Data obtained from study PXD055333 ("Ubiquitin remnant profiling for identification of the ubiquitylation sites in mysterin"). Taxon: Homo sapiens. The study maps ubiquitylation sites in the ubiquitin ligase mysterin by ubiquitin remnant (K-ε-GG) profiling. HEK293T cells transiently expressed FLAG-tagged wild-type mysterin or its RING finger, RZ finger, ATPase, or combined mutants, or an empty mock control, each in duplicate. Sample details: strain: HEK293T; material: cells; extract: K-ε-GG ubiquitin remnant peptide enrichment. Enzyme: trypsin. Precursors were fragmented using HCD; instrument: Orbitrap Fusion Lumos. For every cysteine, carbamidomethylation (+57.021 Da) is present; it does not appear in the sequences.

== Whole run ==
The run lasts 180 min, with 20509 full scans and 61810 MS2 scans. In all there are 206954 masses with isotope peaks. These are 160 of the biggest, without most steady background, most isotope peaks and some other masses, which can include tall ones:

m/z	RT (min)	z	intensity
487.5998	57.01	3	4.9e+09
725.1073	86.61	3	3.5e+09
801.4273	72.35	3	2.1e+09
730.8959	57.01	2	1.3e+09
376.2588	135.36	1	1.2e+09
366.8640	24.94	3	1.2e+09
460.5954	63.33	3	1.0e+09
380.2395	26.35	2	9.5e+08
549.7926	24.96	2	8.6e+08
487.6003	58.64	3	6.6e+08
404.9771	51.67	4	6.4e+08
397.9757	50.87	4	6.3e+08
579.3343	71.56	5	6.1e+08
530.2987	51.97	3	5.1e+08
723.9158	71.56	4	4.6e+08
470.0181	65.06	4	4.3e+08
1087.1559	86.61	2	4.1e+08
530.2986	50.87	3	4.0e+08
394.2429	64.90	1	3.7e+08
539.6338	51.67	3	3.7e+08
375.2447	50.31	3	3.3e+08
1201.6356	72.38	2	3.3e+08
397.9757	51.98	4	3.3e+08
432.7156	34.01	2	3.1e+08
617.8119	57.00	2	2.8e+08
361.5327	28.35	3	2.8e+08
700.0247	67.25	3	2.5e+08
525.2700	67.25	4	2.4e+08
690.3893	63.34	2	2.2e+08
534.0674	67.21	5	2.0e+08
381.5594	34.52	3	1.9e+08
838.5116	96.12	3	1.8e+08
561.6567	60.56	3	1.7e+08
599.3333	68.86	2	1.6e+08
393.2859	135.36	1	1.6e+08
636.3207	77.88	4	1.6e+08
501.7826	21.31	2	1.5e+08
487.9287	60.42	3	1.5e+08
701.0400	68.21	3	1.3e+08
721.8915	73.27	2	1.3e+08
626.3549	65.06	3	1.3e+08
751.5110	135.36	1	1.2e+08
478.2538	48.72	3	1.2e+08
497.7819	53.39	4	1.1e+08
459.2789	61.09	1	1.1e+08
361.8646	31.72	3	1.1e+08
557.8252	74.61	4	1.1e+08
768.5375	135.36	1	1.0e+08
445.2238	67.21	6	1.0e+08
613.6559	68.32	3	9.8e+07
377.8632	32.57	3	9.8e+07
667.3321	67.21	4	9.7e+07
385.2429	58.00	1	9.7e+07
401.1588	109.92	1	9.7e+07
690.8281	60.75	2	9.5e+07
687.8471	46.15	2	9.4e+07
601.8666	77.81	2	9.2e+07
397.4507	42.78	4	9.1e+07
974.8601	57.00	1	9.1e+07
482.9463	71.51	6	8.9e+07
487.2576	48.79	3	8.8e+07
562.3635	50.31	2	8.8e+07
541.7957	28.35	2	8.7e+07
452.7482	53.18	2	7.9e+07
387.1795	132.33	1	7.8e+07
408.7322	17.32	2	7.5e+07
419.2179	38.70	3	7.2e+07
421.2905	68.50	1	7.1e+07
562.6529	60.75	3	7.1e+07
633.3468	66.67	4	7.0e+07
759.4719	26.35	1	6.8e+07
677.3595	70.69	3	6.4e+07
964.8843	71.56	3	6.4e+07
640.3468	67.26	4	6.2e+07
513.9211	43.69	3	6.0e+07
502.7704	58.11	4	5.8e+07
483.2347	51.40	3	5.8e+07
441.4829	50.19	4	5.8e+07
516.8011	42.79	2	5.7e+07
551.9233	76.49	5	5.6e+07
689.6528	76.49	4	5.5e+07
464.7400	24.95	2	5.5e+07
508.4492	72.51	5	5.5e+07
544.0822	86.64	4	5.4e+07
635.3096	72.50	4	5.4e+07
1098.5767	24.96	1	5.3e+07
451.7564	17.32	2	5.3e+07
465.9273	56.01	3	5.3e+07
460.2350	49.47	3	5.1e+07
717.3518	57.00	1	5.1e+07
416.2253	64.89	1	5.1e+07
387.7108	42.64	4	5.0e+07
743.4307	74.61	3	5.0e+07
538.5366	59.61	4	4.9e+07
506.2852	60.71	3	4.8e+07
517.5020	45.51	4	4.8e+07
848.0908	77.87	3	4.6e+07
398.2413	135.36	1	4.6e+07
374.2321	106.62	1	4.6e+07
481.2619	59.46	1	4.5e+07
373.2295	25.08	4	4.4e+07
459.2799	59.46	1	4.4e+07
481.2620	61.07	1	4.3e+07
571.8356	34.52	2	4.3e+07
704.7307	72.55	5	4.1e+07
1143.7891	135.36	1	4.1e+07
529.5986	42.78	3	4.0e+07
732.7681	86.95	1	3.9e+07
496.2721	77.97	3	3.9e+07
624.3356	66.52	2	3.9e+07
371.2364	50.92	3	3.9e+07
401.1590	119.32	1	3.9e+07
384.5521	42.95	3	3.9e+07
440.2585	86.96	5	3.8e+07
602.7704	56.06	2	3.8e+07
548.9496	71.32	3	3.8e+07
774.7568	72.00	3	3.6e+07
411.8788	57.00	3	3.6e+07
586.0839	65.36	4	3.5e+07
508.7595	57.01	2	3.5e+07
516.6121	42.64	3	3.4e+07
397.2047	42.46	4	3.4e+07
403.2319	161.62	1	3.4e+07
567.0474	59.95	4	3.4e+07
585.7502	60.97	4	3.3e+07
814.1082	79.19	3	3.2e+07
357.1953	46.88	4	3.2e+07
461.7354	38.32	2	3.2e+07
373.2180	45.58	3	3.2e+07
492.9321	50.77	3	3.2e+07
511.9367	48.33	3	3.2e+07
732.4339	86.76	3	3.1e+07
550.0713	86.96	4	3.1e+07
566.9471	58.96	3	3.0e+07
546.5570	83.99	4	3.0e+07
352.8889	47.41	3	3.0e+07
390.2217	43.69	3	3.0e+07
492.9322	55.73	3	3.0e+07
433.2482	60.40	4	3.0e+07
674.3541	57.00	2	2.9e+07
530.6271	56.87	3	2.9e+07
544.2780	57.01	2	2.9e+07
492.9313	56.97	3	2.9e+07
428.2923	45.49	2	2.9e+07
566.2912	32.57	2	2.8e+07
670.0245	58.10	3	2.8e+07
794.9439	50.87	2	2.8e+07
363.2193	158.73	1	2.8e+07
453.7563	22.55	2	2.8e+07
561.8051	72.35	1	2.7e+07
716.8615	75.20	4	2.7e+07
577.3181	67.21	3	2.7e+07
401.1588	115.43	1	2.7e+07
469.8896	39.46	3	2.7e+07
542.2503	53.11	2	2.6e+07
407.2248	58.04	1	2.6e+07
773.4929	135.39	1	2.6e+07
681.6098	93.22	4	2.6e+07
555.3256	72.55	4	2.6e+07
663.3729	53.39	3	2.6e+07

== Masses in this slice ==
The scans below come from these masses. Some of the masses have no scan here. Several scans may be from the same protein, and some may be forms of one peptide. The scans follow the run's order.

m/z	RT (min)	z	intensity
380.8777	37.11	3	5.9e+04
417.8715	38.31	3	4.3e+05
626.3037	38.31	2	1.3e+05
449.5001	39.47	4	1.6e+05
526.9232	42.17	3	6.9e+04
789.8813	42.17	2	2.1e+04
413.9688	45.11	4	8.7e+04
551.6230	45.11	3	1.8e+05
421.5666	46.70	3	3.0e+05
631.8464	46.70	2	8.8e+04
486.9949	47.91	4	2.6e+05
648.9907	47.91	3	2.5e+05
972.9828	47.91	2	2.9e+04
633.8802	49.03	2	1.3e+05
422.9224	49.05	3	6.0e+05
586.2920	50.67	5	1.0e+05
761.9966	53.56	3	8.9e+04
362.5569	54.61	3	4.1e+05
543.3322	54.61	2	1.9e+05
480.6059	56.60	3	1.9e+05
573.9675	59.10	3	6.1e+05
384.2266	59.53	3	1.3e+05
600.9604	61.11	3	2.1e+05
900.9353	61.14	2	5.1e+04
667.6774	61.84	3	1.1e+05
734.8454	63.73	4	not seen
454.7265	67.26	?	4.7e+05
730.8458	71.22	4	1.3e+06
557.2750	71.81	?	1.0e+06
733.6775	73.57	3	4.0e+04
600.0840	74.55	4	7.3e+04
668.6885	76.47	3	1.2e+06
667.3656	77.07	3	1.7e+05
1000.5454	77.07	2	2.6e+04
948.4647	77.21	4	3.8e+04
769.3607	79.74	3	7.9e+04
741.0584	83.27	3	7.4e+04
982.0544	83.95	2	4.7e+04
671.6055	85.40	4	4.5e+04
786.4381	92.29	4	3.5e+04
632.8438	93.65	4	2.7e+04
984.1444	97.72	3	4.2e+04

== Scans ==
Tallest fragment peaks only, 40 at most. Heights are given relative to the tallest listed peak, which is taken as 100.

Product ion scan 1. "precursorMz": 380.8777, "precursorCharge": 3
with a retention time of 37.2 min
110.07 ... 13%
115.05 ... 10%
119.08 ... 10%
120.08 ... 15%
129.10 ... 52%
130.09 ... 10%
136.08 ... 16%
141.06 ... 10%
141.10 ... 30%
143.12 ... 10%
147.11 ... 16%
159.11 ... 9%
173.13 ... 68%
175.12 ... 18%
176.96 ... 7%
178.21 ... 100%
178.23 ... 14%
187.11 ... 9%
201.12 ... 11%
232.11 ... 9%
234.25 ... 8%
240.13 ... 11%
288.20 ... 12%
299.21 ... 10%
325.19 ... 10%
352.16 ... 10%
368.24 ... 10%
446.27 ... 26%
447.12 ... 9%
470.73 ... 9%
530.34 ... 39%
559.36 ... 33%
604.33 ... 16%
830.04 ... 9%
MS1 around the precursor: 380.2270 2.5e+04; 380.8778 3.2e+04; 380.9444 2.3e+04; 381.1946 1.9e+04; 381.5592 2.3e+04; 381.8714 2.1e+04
Candidates, best first: unidentified

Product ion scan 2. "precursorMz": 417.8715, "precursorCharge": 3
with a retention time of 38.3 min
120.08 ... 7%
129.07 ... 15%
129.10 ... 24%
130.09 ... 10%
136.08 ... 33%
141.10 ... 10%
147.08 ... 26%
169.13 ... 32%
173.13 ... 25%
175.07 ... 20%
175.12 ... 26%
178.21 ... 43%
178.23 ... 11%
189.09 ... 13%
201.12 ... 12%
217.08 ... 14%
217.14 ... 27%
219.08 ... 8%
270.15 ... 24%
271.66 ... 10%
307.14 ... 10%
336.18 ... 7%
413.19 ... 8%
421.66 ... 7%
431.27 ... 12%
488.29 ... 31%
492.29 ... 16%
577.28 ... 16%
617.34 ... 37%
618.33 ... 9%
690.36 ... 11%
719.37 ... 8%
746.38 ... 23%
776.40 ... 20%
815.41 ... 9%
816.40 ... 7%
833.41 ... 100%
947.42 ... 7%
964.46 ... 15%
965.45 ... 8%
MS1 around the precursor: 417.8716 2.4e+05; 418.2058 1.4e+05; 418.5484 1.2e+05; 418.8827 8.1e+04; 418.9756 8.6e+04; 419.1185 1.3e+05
Candidates, best first:
1. SSLMSEEAK[GG]R | almost certain, 99%
Protein: Syntaxin-8 (STX8, Q9UNK0)
Peak labels:
147.08,a2
173.13,int SL-CO
175.07,b2
175.12,y1
189.09,int SE-CO
201.12,int SL
217.08,int SE
219.08,int MS
270.15,b3-H2O
488.29,y3
617.34,y4
746.38,y5
815.41,y6-H2O
816.40,y6-NH3
833.41,y6
947.42,y7-NH3
964.46,y7

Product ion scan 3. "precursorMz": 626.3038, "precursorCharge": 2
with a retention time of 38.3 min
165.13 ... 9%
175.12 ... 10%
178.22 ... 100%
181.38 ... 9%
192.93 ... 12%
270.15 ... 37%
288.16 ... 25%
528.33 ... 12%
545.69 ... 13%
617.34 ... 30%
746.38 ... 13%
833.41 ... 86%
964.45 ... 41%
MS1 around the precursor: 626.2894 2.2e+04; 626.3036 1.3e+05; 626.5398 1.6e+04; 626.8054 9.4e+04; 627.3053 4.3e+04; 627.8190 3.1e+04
Same neutral mass as scan 2, at another charge and at about the same time. The peaks in common include that scan's y1, y4, y5, y6 and y7.
Candidates, best first:
1. SSLMSEEAK[GG]R | almost certain, 99%
Protein: Syntaxin-8 (STX8, Q9UNK0)
Peak labels:
175.12,y1
270.15,b3-H2O
288.16,b3
617.34,y4
746.38,y5
833.41,y6
964.45,y7

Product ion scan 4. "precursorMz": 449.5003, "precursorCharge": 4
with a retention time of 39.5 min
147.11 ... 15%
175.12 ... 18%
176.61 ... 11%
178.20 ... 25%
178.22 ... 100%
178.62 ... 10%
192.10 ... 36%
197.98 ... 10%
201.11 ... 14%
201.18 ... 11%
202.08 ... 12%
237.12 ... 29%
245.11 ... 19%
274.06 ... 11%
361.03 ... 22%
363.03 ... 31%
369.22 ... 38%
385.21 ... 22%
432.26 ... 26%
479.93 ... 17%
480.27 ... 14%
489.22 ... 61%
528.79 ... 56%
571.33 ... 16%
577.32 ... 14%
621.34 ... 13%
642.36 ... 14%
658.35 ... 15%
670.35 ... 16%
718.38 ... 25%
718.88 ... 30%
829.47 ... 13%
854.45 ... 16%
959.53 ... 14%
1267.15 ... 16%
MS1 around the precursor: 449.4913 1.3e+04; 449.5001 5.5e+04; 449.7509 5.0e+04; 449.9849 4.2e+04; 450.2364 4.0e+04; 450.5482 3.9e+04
Candidates, best first:
1. AK[GG]KEAPPMEKPEVVK | about even, 50%
2. AKK[GG]EAPPMEKPEVVK | less likely, 35%
Protein: Small ribosomal subunit protein uS19 (RPS15, P62841)
Peak labels, taking the likeliest candidate:
147.11,y1
385.21,y10^3+
480.27,y8^2+
528.79,y9^2+
577.32,y10^2+
642.36,b5
959.53,y8

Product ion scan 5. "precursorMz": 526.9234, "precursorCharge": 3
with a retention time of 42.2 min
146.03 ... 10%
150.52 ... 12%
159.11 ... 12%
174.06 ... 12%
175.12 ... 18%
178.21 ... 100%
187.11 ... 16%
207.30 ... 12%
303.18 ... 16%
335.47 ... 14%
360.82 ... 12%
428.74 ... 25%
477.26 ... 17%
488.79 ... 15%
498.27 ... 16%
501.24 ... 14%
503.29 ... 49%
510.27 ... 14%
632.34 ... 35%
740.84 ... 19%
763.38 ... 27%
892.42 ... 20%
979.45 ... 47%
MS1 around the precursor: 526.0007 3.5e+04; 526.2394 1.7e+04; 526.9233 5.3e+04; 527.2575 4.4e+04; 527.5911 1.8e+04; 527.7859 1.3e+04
Candidates, best first:
1. VSGNK[GG]SEMESLQR | almost certain, 99%
Protein: Rho GTPase-activating protein 35 (ARHGAP35, Q9NRY4)
Peak labels:
159.11,a2
175.12,y1
187.11,b2
303.18,y2
501.24,int SGNK[GG]
503.29,y4
632.34,y5
763.38,y6
892.42,y7
979.45,y8

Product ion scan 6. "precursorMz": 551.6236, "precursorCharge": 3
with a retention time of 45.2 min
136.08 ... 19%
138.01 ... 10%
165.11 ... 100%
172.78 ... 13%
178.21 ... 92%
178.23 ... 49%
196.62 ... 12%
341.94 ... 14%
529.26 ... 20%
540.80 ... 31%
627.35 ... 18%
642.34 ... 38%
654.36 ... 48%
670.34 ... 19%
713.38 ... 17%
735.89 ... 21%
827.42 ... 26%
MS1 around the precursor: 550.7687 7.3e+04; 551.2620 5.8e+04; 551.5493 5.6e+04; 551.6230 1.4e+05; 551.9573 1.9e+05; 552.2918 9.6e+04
Candidates, best first:
1. K[GG]AALEAQNALHNMK | highly likely, 90%
Protein: CUGBP Elav-like family member 1 (CELF1, Q92879)
Peak labels:
529.26,y4
627.35,b5
642.34,y5
670.34,y12^2+
713.38,y6
827.42,y7

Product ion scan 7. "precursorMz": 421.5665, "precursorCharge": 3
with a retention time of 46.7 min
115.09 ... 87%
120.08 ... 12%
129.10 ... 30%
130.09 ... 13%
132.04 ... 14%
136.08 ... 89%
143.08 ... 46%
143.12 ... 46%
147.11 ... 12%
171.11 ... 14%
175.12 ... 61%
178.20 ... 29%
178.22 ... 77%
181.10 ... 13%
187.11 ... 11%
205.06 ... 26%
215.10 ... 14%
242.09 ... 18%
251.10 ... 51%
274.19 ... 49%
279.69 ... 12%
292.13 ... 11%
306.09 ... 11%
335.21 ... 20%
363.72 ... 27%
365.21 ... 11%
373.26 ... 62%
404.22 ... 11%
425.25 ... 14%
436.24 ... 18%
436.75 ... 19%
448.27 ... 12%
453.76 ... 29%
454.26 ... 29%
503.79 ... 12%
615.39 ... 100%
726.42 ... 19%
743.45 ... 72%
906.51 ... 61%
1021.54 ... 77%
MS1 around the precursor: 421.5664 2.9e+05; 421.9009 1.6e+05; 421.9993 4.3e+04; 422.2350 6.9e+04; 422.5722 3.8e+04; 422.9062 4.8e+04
Candidates, best first:
1. AAVDYQK[GG]VVR | almost certain, 99%
Protein: S-adenosylmethionine synthase isoform type-2 (MAT2A, P31153)
Peak labels:
115.09,a2
136.08,imm. Y
143.08,b2
143.12,int AV-CO
171.11,int AV
175.12,y1
187.11,int VD-CO
215.10,int VD
274.19,y2
292.13,int YQ
363.72,y5-NH3^2+
373.26,y3
453.76,y6^2+
454.26,y6^2+ isotope
615.39,y4
726.42,y5-NH3
743.45,y5
906.51,y6
1021.54,y7

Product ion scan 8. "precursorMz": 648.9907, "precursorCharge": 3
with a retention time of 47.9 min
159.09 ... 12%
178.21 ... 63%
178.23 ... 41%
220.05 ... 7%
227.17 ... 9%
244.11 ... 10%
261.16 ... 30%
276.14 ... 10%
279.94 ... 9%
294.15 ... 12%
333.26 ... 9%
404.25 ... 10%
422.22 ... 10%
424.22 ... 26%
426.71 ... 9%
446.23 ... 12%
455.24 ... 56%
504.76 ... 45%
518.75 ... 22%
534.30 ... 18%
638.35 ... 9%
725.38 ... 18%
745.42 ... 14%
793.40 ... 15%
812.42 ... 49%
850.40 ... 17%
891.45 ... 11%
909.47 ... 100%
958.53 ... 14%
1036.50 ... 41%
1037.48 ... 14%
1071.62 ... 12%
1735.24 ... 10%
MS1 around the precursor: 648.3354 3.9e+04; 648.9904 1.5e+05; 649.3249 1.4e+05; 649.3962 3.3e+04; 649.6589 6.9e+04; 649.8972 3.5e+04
Candidates, best first:
1. GVHQK[GG]EGWPSSAYGVTK | almost certain, 99%
Protein: Carbonyl reductase [NADPH] 1 (CBR1, P16152)
Peak labels:
159.09,imm. W
244.11,int GW
276.14,b3-H2O
294.15,b3
404.25,y4
422.22,b4
446.23,y9-H2O^2+
455.24,y9^2+
518.75,b8^2+
638.35,y6
725.38,y7
793.40,b6
812.42,y8
891.45,y9-H2O
909.47,y9
1036.50,b8

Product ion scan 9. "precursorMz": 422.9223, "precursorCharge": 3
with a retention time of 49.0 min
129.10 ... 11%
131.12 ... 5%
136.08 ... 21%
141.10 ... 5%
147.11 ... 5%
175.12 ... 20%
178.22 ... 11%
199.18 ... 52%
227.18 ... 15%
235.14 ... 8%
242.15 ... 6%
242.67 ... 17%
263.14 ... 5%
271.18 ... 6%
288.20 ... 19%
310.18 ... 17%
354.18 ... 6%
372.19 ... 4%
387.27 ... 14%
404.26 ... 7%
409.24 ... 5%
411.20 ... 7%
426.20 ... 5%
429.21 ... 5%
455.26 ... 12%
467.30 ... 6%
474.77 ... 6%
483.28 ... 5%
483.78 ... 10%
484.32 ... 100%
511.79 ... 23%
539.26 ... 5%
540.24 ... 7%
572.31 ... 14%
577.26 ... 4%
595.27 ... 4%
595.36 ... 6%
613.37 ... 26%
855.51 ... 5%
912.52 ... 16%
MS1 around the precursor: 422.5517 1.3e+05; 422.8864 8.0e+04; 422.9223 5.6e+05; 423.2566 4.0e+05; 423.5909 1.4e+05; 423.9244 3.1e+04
Candidates, best first:
1. LLQGK[GG]EPVIR | almost certain, 99%
Protein: Lipase maturation factor 2 (LMF2, Q9BU23)
Peak labels:
175.12,y1
199.18,a2
227.18,b2
242.15,int LQ
242.67,y4^2+
271.18,y2-NH3
288.20,y2
354.18,int K[GG]E-H2O
372.19,int K[GG]E
387.27,y3
411.20,int GK[GG]E-H2O
429.21,int GK[GG]E
467.30,y4-NH3
484.32,y4
511.79,y8-H2O^2+
595.36,y5-H2O
613.37,y5
855.51,y6
912.52,y7

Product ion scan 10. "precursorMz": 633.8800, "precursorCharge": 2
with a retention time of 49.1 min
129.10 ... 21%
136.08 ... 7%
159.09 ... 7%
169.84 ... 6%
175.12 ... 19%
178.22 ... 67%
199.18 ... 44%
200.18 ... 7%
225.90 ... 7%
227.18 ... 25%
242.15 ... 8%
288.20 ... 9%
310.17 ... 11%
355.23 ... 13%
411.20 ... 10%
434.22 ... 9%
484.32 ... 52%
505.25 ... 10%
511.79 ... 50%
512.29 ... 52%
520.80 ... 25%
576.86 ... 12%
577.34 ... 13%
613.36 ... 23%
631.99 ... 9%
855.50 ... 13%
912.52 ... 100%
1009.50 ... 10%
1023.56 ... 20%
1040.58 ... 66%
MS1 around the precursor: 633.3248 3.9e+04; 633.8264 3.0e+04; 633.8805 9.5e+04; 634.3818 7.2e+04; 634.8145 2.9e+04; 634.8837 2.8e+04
The same neutral mass as scan 9, at another charge and at about the same time. The peaks in common include scan 9's b2, y1, y2, y4, y5, y6 and y7.
Candidates, best first:
1. LLQGK[GG]EPVIR | almost certain, 99%
Protein: Lipase maturation factor 2 (LMF2, Q9BU23)
Peak labels:
175.12,y1
199.18,a2
227.18,b2
242.15,int LQ
288.20,y2
355.23,b3
484.32,y4
511.79,y8-H2O^2+
512.29,y8-NH3^2+
520.80,y8^2+
577.34,y9^2+
613.36,y5
855.50,y6
912.52,y7
1023.56,y8-NH3
1040.58,y8

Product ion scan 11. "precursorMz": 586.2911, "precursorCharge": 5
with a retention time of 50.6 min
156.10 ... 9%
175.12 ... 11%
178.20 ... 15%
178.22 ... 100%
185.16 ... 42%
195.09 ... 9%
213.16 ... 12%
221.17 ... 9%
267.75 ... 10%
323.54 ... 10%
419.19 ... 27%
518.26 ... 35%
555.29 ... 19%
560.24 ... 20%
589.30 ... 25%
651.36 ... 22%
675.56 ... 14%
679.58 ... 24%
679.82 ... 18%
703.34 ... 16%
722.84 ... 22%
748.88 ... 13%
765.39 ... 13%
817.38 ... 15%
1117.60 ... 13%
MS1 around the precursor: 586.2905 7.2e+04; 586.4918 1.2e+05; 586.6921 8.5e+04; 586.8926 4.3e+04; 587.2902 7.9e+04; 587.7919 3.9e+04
Candidates, best first:
1. VLPGMHHPIQMK[GG]PADSEKNNAVEDR | more likely than not, 75%
2. VLPGMHHPIQMKPADSEK[GG]NNAVEDR | less likely, 15%
Protein: CUGBP Elav-like family member 1 (CELF1, Q92879)
Peak labels, taking the likeliest candidate:
175.12,y1
185.16,a2
213.16,b2
419.19,y3
518.26,y4
589.30,y5
703.34,y6
722.84,y13^2+
817.38,y7

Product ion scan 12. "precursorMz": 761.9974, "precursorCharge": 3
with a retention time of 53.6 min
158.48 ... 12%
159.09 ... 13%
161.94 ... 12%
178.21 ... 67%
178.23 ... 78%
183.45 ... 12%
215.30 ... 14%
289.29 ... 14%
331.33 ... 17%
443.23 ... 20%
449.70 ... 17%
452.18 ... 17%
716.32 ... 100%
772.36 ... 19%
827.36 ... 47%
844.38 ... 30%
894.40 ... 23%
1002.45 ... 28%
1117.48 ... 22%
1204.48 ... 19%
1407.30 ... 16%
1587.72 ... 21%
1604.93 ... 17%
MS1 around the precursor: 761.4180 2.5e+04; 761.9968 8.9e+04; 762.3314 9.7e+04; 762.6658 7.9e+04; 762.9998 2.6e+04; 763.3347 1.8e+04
Candidates, best first:
1. GGSYSK[GG]AEWSDSAQGSESHSL | highly likely, 90%
Protein: HLA class I histocompatibility antigen, alpha chain E (HLA-E, P13747)
Peak labels:
159.09,imm. W
443.23,y4
449.70,y9-NH3^2+
452.18,b5
716.32,y7
827.36,y8-NH3
844.38,y8
894.40,b8
1002.45,y10
1117.48,y11
1204.48,y12

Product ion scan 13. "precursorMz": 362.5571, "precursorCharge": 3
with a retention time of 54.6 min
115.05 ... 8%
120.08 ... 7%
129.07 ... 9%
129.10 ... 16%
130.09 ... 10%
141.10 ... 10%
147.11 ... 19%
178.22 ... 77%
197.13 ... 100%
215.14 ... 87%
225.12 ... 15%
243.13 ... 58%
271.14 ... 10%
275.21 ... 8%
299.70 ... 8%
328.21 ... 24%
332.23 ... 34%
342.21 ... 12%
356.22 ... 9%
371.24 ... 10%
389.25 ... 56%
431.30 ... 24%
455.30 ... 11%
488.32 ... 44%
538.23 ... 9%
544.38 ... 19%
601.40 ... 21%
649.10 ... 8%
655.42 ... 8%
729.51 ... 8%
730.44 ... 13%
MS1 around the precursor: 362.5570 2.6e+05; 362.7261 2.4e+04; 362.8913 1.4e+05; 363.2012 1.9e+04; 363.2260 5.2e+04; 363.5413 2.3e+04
Candidates, best first:
1. ELLEIVK[GG]K | almost certain, 99%
Protein: S-adenosylmethionine synthase isoform type-2 (MAT2A, P31153)
Peak labels:
129.10,y1-H2O
130.09,y1-NH3
147.11,y1
215.14,a2
225.12,b2-H2O
243.13,b2
342.21,int VK[GG]
356.22,b3
371.24,y2-H2O
389.25,y2
455.30,int IVK[GG]
488.32,y3
601.40,y4
730.44,y5

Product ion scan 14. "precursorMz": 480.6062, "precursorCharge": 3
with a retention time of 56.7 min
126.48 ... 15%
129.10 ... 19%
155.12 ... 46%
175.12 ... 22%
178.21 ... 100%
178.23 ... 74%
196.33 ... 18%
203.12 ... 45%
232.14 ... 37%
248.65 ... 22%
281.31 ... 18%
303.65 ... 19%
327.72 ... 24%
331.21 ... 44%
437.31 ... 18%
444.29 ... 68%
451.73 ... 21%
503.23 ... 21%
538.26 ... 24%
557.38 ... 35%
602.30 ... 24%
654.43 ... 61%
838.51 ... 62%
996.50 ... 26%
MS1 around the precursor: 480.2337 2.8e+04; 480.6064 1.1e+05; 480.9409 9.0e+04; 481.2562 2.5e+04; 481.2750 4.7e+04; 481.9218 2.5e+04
Candidates, best first:
1. VMEK[GG]PSPLLVGR | almost certain, 99%
Protein: Ras GTPase-activating protein-binding protein 1 (G3BP1, Q13283) (or a close relative)
Peak labels:
175.12,y1
203.12,a2
232.14,y2
327.72,y6^2+
331.21,y3
444.29,y4
503.23,int MEK[GG]
557.38,y5
602.30,b4
654.43,y6
838.51,y8
996.50,b8

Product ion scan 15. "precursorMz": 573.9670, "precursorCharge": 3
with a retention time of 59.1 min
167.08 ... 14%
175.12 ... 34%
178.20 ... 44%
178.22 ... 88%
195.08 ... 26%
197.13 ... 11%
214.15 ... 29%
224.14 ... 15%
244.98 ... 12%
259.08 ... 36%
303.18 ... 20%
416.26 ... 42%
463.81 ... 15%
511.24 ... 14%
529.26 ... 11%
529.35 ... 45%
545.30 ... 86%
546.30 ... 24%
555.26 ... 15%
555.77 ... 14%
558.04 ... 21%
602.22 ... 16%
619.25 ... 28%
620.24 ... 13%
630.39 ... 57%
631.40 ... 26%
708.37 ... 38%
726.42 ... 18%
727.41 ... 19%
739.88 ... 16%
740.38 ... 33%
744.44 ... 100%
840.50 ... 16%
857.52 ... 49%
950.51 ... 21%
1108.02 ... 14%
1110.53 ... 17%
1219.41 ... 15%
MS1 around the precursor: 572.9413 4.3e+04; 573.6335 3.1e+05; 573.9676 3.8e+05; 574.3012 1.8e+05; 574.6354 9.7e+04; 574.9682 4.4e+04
Candidates, best first:
1. QLPSLACK[GG]YPVSSR | highly likely, 90%
Protein: Lamina-associated polypeptide 2, isoform alpha (TMPO, P42166)
Peak labels:
175.12,y1
214.15,a2
224.14,b2-H2O
545.30,y5
555.77,y8^2+
708.37,y6
739.88,y12^2+
950.51,y7
1110.53,y8

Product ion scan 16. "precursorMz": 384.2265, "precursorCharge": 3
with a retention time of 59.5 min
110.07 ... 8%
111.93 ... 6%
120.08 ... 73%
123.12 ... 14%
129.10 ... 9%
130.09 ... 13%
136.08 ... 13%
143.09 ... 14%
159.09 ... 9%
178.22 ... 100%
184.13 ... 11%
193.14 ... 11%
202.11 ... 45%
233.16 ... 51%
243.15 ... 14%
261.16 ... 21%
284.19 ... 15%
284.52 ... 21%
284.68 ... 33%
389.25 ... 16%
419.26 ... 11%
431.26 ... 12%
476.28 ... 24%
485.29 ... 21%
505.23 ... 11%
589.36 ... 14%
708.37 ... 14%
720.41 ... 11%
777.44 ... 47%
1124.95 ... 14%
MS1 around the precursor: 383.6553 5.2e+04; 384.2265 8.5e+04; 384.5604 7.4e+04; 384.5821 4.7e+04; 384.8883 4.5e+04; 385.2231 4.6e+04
Candidates, best first:
1. LFIGMISK[GG]K | almost certain, 99%
Protein: CUGBP Elav-like family member 1 (CELF1, Q92879)
Peak labels:
120.08,imm. F
129.10,y1-H2O
130.09,y1-NH3
233.16,a2
243.15,b2-H2O
261.16,b2
389.25,y2
431.26,b4
476.28,y3
589.36,y4
720.41,y5
777.44,y6

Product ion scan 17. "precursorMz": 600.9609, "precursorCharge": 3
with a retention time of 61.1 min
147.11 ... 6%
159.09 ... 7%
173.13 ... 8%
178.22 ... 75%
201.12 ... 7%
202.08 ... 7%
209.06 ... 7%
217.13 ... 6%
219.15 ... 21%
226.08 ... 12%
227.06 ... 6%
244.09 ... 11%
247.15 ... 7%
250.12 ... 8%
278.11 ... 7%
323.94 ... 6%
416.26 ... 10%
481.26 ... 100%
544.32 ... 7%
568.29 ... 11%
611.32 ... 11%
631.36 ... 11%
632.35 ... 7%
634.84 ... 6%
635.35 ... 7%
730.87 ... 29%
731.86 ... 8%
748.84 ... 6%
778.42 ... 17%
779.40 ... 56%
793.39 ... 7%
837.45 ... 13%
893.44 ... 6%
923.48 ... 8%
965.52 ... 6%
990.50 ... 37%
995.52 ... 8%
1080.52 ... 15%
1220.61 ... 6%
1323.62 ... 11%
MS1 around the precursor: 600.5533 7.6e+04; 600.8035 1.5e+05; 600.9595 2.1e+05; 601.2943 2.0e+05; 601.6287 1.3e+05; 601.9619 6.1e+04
Candidates, best first:
1. ENPPMK[GG]PDFSQLQR | almost certain, 99%
Protein: Histone chaperone ASF1B (ASF1B, Q9NVP2)
Peak labels:
226.08,b2-H2O
227.06,b2-NH3
244.09,b2
416.26,y3
544.32,y4
568.29,int PPMK[GG]
631.36,y5
730.87,y11^2+
778.42,y6
779.40,y12^2+
893.44,y7
990.50,y8

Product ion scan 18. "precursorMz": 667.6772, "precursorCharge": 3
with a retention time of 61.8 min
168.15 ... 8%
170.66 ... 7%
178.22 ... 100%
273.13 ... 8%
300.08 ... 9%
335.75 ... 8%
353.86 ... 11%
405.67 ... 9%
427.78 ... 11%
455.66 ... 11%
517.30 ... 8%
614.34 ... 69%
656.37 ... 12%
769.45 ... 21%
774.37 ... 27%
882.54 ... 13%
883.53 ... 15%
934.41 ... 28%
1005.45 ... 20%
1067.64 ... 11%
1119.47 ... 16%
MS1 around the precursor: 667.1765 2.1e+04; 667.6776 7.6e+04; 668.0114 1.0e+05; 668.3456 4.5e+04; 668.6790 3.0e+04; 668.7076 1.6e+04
Candidates, best first:
1. KGDK[GG]ILLNACCPGWVR | about even, 60%
2. K[GG]GDKILLNACCPGWVR | about even, 40%
Protein: Carbonyl reductase [NADPH] 1 (CBR1, P16152)
Peak labels, taking the likeliest candidate:
517.30,y4
614.34,y5
656.37,b5
769.45,b6
774.37,y6
882.54,b7
934.41,y7
1005.45,y8
1067.64,b9
1119.47,y9

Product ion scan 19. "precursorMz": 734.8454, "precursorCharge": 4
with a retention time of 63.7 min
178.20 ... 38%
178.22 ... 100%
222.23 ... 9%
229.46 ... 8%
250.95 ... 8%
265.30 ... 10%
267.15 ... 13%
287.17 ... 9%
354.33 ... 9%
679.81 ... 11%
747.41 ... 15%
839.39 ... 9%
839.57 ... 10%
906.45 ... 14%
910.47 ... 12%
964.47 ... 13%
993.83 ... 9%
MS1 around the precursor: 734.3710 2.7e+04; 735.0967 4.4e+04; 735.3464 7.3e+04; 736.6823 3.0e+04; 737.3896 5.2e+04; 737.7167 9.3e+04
Candidates, best first:
1. AM[Oxidation]AQTAIK[GG]AMHQAQTMEGCSSPMVVK | less likely, 25%
2. AMAQTAIK[GG]AM[Oxidation]HQAQTMEGCSSPMVVK | less likely, 20%
3. AMAQTAIK[GG]AMHQAQTM[Oxidation]EGCSSPMVVK | less likely, 15%
4. other | about even, 40%
Protein: CUGBP Elav-like family member 1 (CELF1, Q92879), if the peptide is right
Peak labels, taking the likeliest candidate:
287.17,y5^2+
747.41,y7
964.47,y9

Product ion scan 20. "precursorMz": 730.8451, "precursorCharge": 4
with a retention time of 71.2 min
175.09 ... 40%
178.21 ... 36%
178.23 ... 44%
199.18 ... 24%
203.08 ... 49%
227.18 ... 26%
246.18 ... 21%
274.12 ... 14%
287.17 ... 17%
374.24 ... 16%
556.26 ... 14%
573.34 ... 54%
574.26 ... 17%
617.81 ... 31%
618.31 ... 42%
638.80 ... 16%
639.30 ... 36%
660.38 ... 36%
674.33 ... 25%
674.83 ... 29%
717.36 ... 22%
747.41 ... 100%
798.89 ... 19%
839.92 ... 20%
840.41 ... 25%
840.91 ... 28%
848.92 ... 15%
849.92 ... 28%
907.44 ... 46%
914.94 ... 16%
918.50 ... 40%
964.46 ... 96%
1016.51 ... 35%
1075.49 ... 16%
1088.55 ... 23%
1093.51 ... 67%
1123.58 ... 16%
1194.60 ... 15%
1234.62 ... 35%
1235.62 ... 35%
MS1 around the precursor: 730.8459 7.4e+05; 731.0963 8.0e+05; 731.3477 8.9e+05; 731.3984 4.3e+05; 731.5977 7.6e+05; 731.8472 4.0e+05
Candidates, best first:
1. AMAQTAIK[GG]AMHQAQTMEGCSSPMVVK | highly likely, 90%
Protein: CUGBP Elav-like family member 1 (CELF1, Q92879)
Peak labels:
175.09,a2
203.08,b2
246.18,y2
274.12,b3
287.17,y5^2+
556.26,b6-H2O
573.34,y5
574.26,b6
660.38,y6
747.41,y7
839.92,b15-H2O^2+
840.41,b15-H2O^2+ isotope
840.91,b15-H2O^2+ 2nd isotope
848.92,b15^2+
907.44,y8
964.46,y9
1075.49,y10-H2O
1093.51,y10

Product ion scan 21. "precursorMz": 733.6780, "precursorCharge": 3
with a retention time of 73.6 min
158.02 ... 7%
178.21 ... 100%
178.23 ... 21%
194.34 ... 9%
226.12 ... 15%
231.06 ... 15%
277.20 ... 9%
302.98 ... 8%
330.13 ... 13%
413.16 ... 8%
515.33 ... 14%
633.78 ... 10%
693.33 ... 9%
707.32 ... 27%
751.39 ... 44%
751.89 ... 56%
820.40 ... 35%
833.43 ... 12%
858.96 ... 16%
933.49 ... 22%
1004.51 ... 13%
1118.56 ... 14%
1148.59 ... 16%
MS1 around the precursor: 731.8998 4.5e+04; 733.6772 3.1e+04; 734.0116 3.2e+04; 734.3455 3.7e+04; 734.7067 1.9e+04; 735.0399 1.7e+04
Candidates, best first:
1. AM[Oxidation]K[GG]GFGTDEQAIIDCLGSR | about even, 60%
2. other | about even, 40%
Protein: Annexin A11 (ANXA11, P50995), if the peptide is right
Peak labels:
633.78,b11^2+
707.32,y6
820.40,y7
933.49,y8
1004.51,y9

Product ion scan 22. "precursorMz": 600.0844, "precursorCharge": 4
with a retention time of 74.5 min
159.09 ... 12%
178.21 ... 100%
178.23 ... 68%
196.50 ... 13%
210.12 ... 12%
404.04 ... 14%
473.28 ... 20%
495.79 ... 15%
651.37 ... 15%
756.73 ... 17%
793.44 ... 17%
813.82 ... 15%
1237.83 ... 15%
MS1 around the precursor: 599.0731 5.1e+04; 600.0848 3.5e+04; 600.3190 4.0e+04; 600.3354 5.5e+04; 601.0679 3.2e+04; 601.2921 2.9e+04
Candidates, best first:
1. K[GG]FGVVLDEIKPSSAPELQAVR | about even, 40%
2. KFGVVLDEIK[GG]PSSAPELQAVR | less likely, 20%
3. other | about even, 40%
Protein: Coatomer subunit epsilon (COPE, O14579), if the peptide is right
Peak labels, taking the likeliest candidate:
473.28,y4
793.44,b14^2+

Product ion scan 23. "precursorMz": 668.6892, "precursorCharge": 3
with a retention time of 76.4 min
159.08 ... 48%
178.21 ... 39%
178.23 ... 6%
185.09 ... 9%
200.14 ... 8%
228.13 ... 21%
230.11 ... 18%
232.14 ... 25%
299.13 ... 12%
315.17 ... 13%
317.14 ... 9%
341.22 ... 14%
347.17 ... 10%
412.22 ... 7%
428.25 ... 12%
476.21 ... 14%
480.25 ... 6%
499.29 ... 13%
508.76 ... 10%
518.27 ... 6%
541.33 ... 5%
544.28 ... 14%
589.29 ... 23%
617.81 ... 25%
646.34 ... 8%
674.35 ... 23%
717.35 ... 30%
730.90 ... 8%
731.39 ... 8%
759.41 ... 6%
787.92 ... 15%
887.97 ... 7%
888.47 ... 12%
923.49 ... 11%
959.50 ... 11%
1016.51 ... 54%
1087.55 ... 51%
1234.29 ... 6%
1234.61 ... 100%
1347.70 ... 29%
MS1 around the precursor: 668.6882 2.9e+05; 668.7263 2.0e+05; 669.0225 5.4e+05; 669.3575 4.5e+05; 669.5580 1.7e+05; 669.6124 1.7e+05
Candidates, best first:
1. TASGLNKSQILEMNQKK[GG] | about even, 45%
2. TASGLNK[GG]SQILEMNQKK | less likely, 30%
3. TASGLNKSQILEMNQK[GG]K | less likely, 15%
Protein: Required for meiotic nuclear division protein 1 homolog (RMND1, Q9NWS8)
Peak labels, taking the likeliest candidate:
299.13,b4-H2O
317.14,b4
412.22,b5-H2O
544.28,b6
730.90,y11^2+
759.41,b8
787.92,y12^2+

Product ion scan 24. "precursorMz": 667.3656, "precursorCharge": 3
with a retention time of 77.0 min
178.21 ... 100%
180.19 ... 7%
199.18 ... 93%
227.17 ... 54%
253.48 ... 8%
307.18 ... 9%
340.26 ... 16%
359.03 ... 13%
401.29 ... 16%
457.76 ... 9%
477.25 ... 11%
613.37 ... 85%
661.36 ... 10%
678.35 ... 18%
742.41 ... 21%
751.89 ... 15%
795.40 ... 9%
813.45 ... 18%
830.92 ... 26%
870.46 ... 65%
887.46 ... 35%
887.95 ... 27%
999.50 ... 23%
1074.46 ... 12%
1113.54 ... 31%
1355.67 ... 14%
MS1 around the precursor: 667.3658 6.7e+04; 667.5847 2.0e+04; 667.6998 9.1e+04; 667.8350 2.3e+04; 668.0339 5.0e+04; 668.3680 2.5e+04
Candidates, best first:
1. LLLASFK[GG]NEGAEPDLIR | almost certain, 99%
Protein: Syntaxin-8 (STX8, Q9UNK0)
Peak labels:
199.18,a2
227.17,b2
307.18,y5^2+
340.26,b3
401.29,y3
477.25,int SFK[GG]
613.37,y5
661.36,p-H2O^3+
678.35,y11^2+
742.41,y6
751.89,y12^2+
795.40,y13^2+
813.45,y7
830.92,y14^2+
870.46,y8
887.46,y15^2+
999.50,y9
1113.54,y10
1355.67,y11

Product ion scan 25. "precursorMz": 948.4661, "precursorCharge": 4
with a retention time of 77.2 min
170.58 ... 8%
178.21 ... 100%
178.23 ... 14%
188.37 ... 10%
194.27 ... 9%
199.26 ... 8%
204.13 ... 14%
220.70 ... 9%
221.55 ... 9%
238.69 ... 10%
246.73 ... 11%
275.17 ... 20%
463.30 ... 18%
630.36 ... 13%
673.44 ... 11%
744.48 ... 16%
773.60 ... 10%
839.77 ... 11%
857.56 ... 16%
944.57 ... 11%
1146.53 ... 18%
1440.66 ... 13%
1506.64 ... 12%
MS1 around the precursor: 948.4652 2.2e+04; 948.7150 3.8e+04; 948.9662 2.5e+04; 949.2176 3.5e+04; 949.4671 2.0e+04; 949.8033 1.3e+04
Candidates, best first:
1. HLVLPIALNK[GG]EGDEVGTGITDDNEDENSANQIAGK | about even, 60%
2. other | about even, 40%
Protein: Integrator complex subunit 14 (INTS14, Q96SY0), if the peptide is right
Peak labels:
204.13,y2
275.17,y3
463.30,b4
630.36,y6
673.44,b6
744.48,b7
857.56,b8
1146.53,y11

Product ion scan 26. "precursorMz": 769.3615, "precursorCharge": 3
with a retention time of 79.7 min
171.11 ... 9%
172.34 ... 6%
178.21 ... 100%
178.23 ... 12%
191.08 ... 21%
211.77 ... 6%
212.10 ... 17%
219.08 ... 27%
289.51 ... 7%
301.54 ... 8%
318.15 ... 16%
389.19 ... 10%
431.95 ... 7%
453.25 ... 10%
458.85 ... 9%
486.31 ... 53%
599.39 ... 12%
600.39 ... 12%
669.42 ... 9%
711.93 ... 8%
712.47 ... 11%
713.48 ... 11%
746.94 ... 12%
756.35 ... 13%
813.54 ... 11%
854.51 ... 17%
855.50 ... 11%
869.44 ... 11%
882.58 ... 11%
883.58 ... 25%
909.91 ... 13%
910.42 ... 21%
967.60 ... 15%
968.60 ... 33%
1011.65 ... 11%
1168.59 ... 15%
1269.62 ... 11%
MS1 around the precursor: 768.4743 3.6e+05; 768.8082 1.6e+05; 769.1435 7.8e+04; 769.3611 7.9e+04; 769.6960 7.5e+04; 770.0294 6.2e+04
Candidates, best first:
1. SMVAVMDSDTTGK[GG]LGFEEFK | highly likely, 90%
Protein: Calpain small subunit 1 (CAPNS1, P04632)
Peak labels:
191.08,a2
219.08,b2
318.15,b3
756.35,y6
869.44,y7
909.91,y15^2+
910.42,y15^2+ isotope
1168.59,y9

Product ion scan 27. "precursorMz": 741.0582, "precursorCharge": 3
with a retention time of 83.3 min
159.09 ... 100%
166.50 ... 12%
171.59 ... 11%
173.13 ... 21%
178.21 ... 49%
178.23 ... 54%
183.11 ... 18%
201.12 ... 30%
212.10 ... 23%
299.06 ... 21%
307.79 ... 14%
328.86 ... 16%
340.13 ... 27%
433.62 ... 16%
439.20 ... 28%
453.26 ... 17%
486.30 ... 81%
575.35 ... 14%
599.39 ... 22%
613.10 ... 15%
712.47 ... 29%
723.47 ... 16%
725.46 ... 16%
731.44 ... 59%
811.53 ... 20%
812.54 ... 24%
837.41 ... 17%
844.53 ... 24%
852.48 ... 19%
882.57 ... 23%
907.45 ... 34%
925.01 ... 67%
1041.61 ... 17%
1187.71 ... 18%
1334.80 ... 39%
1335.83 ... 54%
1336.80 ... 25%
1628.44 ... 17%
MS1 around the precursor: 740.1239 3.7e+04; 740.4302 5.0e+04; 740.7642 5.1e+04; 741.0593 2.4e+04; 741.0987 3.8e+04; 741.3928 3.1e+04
Candidates, best first:
1. EGWPSSAYGVTK[GG]IGVTVLSR | highly likely, 90%
Protein: Carbonyl reductase [NADPH] 1 (CBR1, P16152)
Peak labels:
159.09,imm. W
575.35,y5
731.44,y7
844.53,y8
925.01,y17^2+
1187.71,y10

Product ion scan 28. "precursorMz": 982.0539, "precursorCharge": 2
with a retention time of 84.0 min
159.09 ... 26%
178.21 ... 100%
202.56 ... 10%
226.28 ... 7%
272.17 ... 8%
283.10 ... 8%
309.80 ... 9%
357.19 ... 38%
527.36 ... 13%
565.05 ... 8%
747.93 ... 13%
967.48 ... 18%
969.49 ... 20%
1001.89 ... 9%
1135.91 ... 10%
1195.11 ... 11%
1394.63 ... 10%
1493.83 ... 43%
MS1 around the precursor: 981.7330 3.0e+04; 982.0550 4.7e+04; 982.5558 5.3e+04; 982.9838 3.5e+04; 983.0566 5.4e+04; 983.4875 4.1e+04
Candidates, best first:
1. GIWIPDGENVK[GG]IPVAIK | about even, 55%
2. other | about even, 45%
Protein: Receptor tyrosine-protein kinase erbB-2 (ERBB2, P04626), if the peptide is right
Peak labels:
159.09,imm. W
357.19,b3
527.36,y5
1493.83,y13

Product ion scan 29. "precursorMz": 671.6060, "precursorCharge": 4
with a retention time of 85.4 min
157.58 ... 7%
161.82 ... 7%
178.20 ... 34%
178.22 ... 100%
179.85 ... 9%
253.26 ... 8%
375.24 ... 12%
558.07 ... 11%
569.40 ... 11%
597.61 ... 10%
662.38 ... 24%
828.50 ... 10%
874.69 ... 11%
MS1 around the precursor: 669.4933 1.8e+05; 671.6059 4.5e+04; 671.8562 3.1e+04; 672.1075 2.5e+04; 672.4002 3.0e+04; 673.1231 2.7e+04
Candidates, best first:
1. QQQQK[GG]IIQEQDAGLDALSSIISR | about even, 60%
2. other | about even, 40%
Protein: Syntaxin-8 (STX8, Q9UNK0), if the peptide is right
Peak labels:
375.24,y3
662.38,y6
828.50,y8-H2O

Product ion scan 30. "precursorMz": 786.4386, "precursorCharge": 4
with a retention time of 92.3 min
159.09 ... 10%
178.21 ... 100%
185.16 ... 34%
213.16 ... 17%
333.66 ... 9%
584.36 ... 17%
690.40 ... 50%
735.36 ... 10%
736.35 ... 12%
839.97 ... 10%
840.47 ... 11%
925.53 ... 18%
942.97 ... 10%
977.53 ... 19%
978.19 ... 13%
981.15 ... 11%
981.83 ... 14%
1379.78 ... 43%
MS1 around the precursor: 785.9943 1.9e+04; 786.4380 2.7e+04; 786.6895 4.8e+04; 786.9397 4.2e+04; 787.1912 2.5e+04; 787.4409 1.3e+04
Candidates, best first:
1. VLGSGAFGTVYK[GG]GIWIPDGENVKIPVAIK | about even, 60%
2. other | about even, 40%
Protein: Receptor tyrosine-protein kinase erbB-2 (ERBB2, P04626), if the peptide is right
Peak labels:
159.09,imm. W
185.16,a2
213.16,b2
584.36,y11^2+
690.40,y13^2+
839.97,y15^2+
840.47,y15^2+ isotope
977.53,y27^3+
1379.78,y13

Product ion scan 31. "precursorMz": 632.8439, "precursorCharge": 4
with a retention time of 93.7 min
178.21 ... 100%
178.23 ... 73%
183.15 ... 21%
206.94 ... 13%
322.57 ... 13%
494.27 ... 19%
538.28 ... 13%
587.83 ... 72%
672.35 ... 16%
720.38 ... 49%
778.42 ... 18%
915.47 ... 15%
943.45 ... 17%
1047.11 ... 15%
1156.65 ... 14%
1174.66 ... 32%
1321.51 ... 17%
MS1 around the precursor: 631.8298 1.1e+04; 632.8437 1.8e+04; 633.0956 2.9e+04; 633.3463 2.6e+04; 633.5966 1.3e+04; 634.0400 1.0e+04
Candidates, best first:
1. FKLDEFYIGQIPLK[GG]EVTFAR | about even, 60%
2. other | about even, 40%
Protein: Histone-lysine N-methyltransferase SETD1A (SETD1A, O15047), if the peptide is right
Peak labels:
494.27,y4
587.83,y9^2+
915.47,a7
943.45,b7
1156.65,y9-H2O
1174.66,y9

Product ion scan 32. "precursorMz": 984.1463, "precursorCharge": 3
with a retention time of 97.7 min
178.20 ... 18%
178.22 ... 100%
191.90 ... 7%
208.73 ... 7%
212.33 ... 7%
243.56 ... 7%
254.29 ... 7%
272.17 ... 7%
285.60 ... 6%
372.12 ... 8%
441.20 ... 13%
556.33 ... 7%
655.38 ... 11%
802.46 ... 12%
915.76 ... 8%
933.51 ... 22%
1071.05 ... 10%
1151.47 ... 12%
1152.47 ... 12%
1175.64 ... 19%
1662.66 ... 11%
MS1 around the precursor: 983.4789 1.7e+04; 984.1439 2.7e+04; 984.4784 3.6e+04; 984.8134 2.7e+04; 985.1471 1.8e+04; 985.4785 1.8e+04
Candidates, best first:
1. [Acetyl]-MNGTLDHPDQPDLDAIK[GG]MFVGQVPR | highly likely, 90%
Protein: CUGBP Elav-like family member 1 (CELF1, Q92879)
Peak labels:
272.17,y2
556.33,y5
655.38,y6
802.46,y7
933.51,y8
1151.47,b10
1175.64,y9

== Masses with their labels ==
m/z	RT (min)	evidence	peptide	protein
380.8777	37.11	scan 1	unassigned	-
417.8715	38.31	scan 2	SSLMSEEAK[GG]R	STX8
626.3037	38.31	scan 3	SSLMSEEAK[GG]R	STX8
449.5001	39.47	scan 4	AK[GG]KEAPPMEKPEVVK (site uncertain)	RPS15
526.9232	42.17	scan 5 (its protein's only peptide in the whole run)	VSGNK[GG]SEMESLQR	ARHGAP35 (rests on one peptide)
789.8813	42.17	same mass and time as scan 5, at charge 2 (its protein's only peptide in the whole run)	VSGNK[GG]SEMESLQR	ARHGAP35 (rests on one peptide)
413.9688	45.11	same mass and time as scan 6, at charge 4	K[GG]AALEAQNALHNMK	CELF1
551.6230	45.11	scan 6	K[GG]AALEAQNALHNMK	CELF1
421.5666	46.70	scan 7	AAVDYQK[GG]VVR	MAT2A
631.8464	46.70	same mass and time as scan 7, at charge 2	AAVDYQK[GG]VVR	MAT2A
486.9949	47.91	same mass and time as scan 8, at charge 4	GVHQK[GG]EGWPSSAYGVTK	CBR1
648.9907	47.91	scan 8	GVHQK[GG]EGWPSSAYGVTK	CBR1
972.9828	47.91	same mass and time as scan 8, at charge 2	GVHQK[GG]EGWPSSAYGVTK	CBR1
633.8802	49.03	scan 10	LLQGK[GG]EPVIR	LMF2
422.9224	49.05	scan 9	LLQGK[GG]EPVIR	LMF2
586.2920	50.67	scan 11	VLPGMHHPIQMK[GG]PADSEKNNAVEDR (site uncertain)	CELF1
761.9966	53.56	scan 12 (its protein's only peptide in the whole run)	GGSYSK[GG]AEWSDSAQGSESHSL	HLA-E (rests on one peptide)
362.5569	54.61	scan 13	ELLEIVK[GG]K	MAT2A
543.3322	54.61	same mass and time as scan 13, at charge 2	ELLEIVK[GG]K	MAT2A
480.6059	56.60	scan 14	VMEK[GG]PSPLLVGR	G3BP1 (or a close relative)
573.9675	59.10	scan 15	QLPSLACK[GG]YPVSSR	TMPO
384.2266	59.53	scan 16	LFIGMISK[GG]K	CELF1
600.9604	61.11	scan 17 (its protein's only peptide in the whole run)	ENPPMK[GG]PDFSQLQR	ASF1B (rests on one peptide)
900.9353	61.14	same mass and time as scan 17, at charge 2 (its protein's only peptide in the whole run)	ENPPMK[GG]PDFSQLQR	ASF1B (rests on one peptide)
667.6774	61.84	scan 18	KGDK[GG]ILLNACCPGWVR (site uncertain)	CBR1
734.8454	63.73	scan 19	AM[Oxidation]AQTAIK[GG]AMHQAQTMEGCSSPMVVK (only a guess)	CELF1, if the peptide is right
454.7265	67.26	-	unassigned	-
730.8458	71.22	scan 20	AMAQTAIK[GG]AMHQAQTMEGCSSPMVVK	CELF1
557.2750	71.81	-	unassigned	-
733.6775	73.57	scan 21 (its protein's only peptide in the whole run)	AM[Oxidation]K[GG]GFGTDEQAIIDCLGSR (uncertain)	ANXA11, if the peptide is right (rests on one peptide)
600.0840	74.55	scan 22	K[GG]FGVVLDEIKPSSAPELQAVR (only a guess)	COPE, if the peptide is right
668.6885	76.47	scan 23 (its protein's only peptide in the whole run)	TASGLNKSQILEMNQKK[GG] (site uncertain)	RMND1 (rests on one peptide)
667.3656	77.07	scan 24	LLLASFK[GG]NEGAEPDLIR	STX8
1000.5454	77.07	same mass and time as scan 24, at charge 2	LLLASFK[GG]NEGAEPDLIR	STX8
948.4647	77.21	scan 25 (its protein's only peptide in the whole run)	HLVLPIALNK[GG]EGDEVGTGITDDNEDENSANQIAGK (uncertain)	INTS14, if the peptide is right (rests on one peptide)
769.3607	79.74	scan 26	SMVAVMDSDTTGK[GG]LGFEEFK	CAPNS1
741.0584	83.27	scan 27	EGWPSSAYGVTK[GG]IGVTVLSR	CBR1
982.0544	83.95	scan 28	GIWIPDGENVK[GG]IPVAIK (uncertain)	ERBB2, if the peptide is right
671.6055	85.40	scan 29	QQQQK[GG]IIQEQDAGLDALSSIISR (uncertain)	STX8, if the peptide is right
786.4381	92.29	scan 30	VLGSGAFGTVYK[GG]GIWIPDGENVKIPVAIK (uncertain)	ERBB2, if the peptide is right
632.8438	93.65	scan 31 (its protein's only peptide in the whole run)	FKLDEFYIGQIPLK[GG]EVTFAR (uncertain)	SETD1A, if the peptide is right (rests on one peptide)
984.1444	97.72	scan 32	[Acetyl]-MNGTLDHPDQPDLDAIK[GG]MFVGQVPR	CELF1

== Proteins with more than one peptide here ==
- Scans 2, 3 and 24: 2 peptides of Syntaxin-8 (STX8, Q9UNK0). These scans cover residues 92-118 of its 236 residues. Scan 29 may belong here too.
- Scans 6, 11, 16, 20 and 32: 5 peptides of CUGBP Elav-like family member 1 (CELF1, Q92879). These scans cover residues 1-25, 70-108, 110-118 and 159-184 of its 486 residues. Scan 19 may belong here too.
- Scans 7 and 13: 2 peptides of S-adenosylmethionine synthase isoform type-2 (MAT2A, P31153). These scans cover residues 75-84 and 344-351 of its 395 residues.
- Scans 8, 18 and 27: 3 peptides of Carbonyl reductase [NADPH] 1 (CBR1, P16152). These scans cover residues 182-206 and 217-232 of its 277 residues.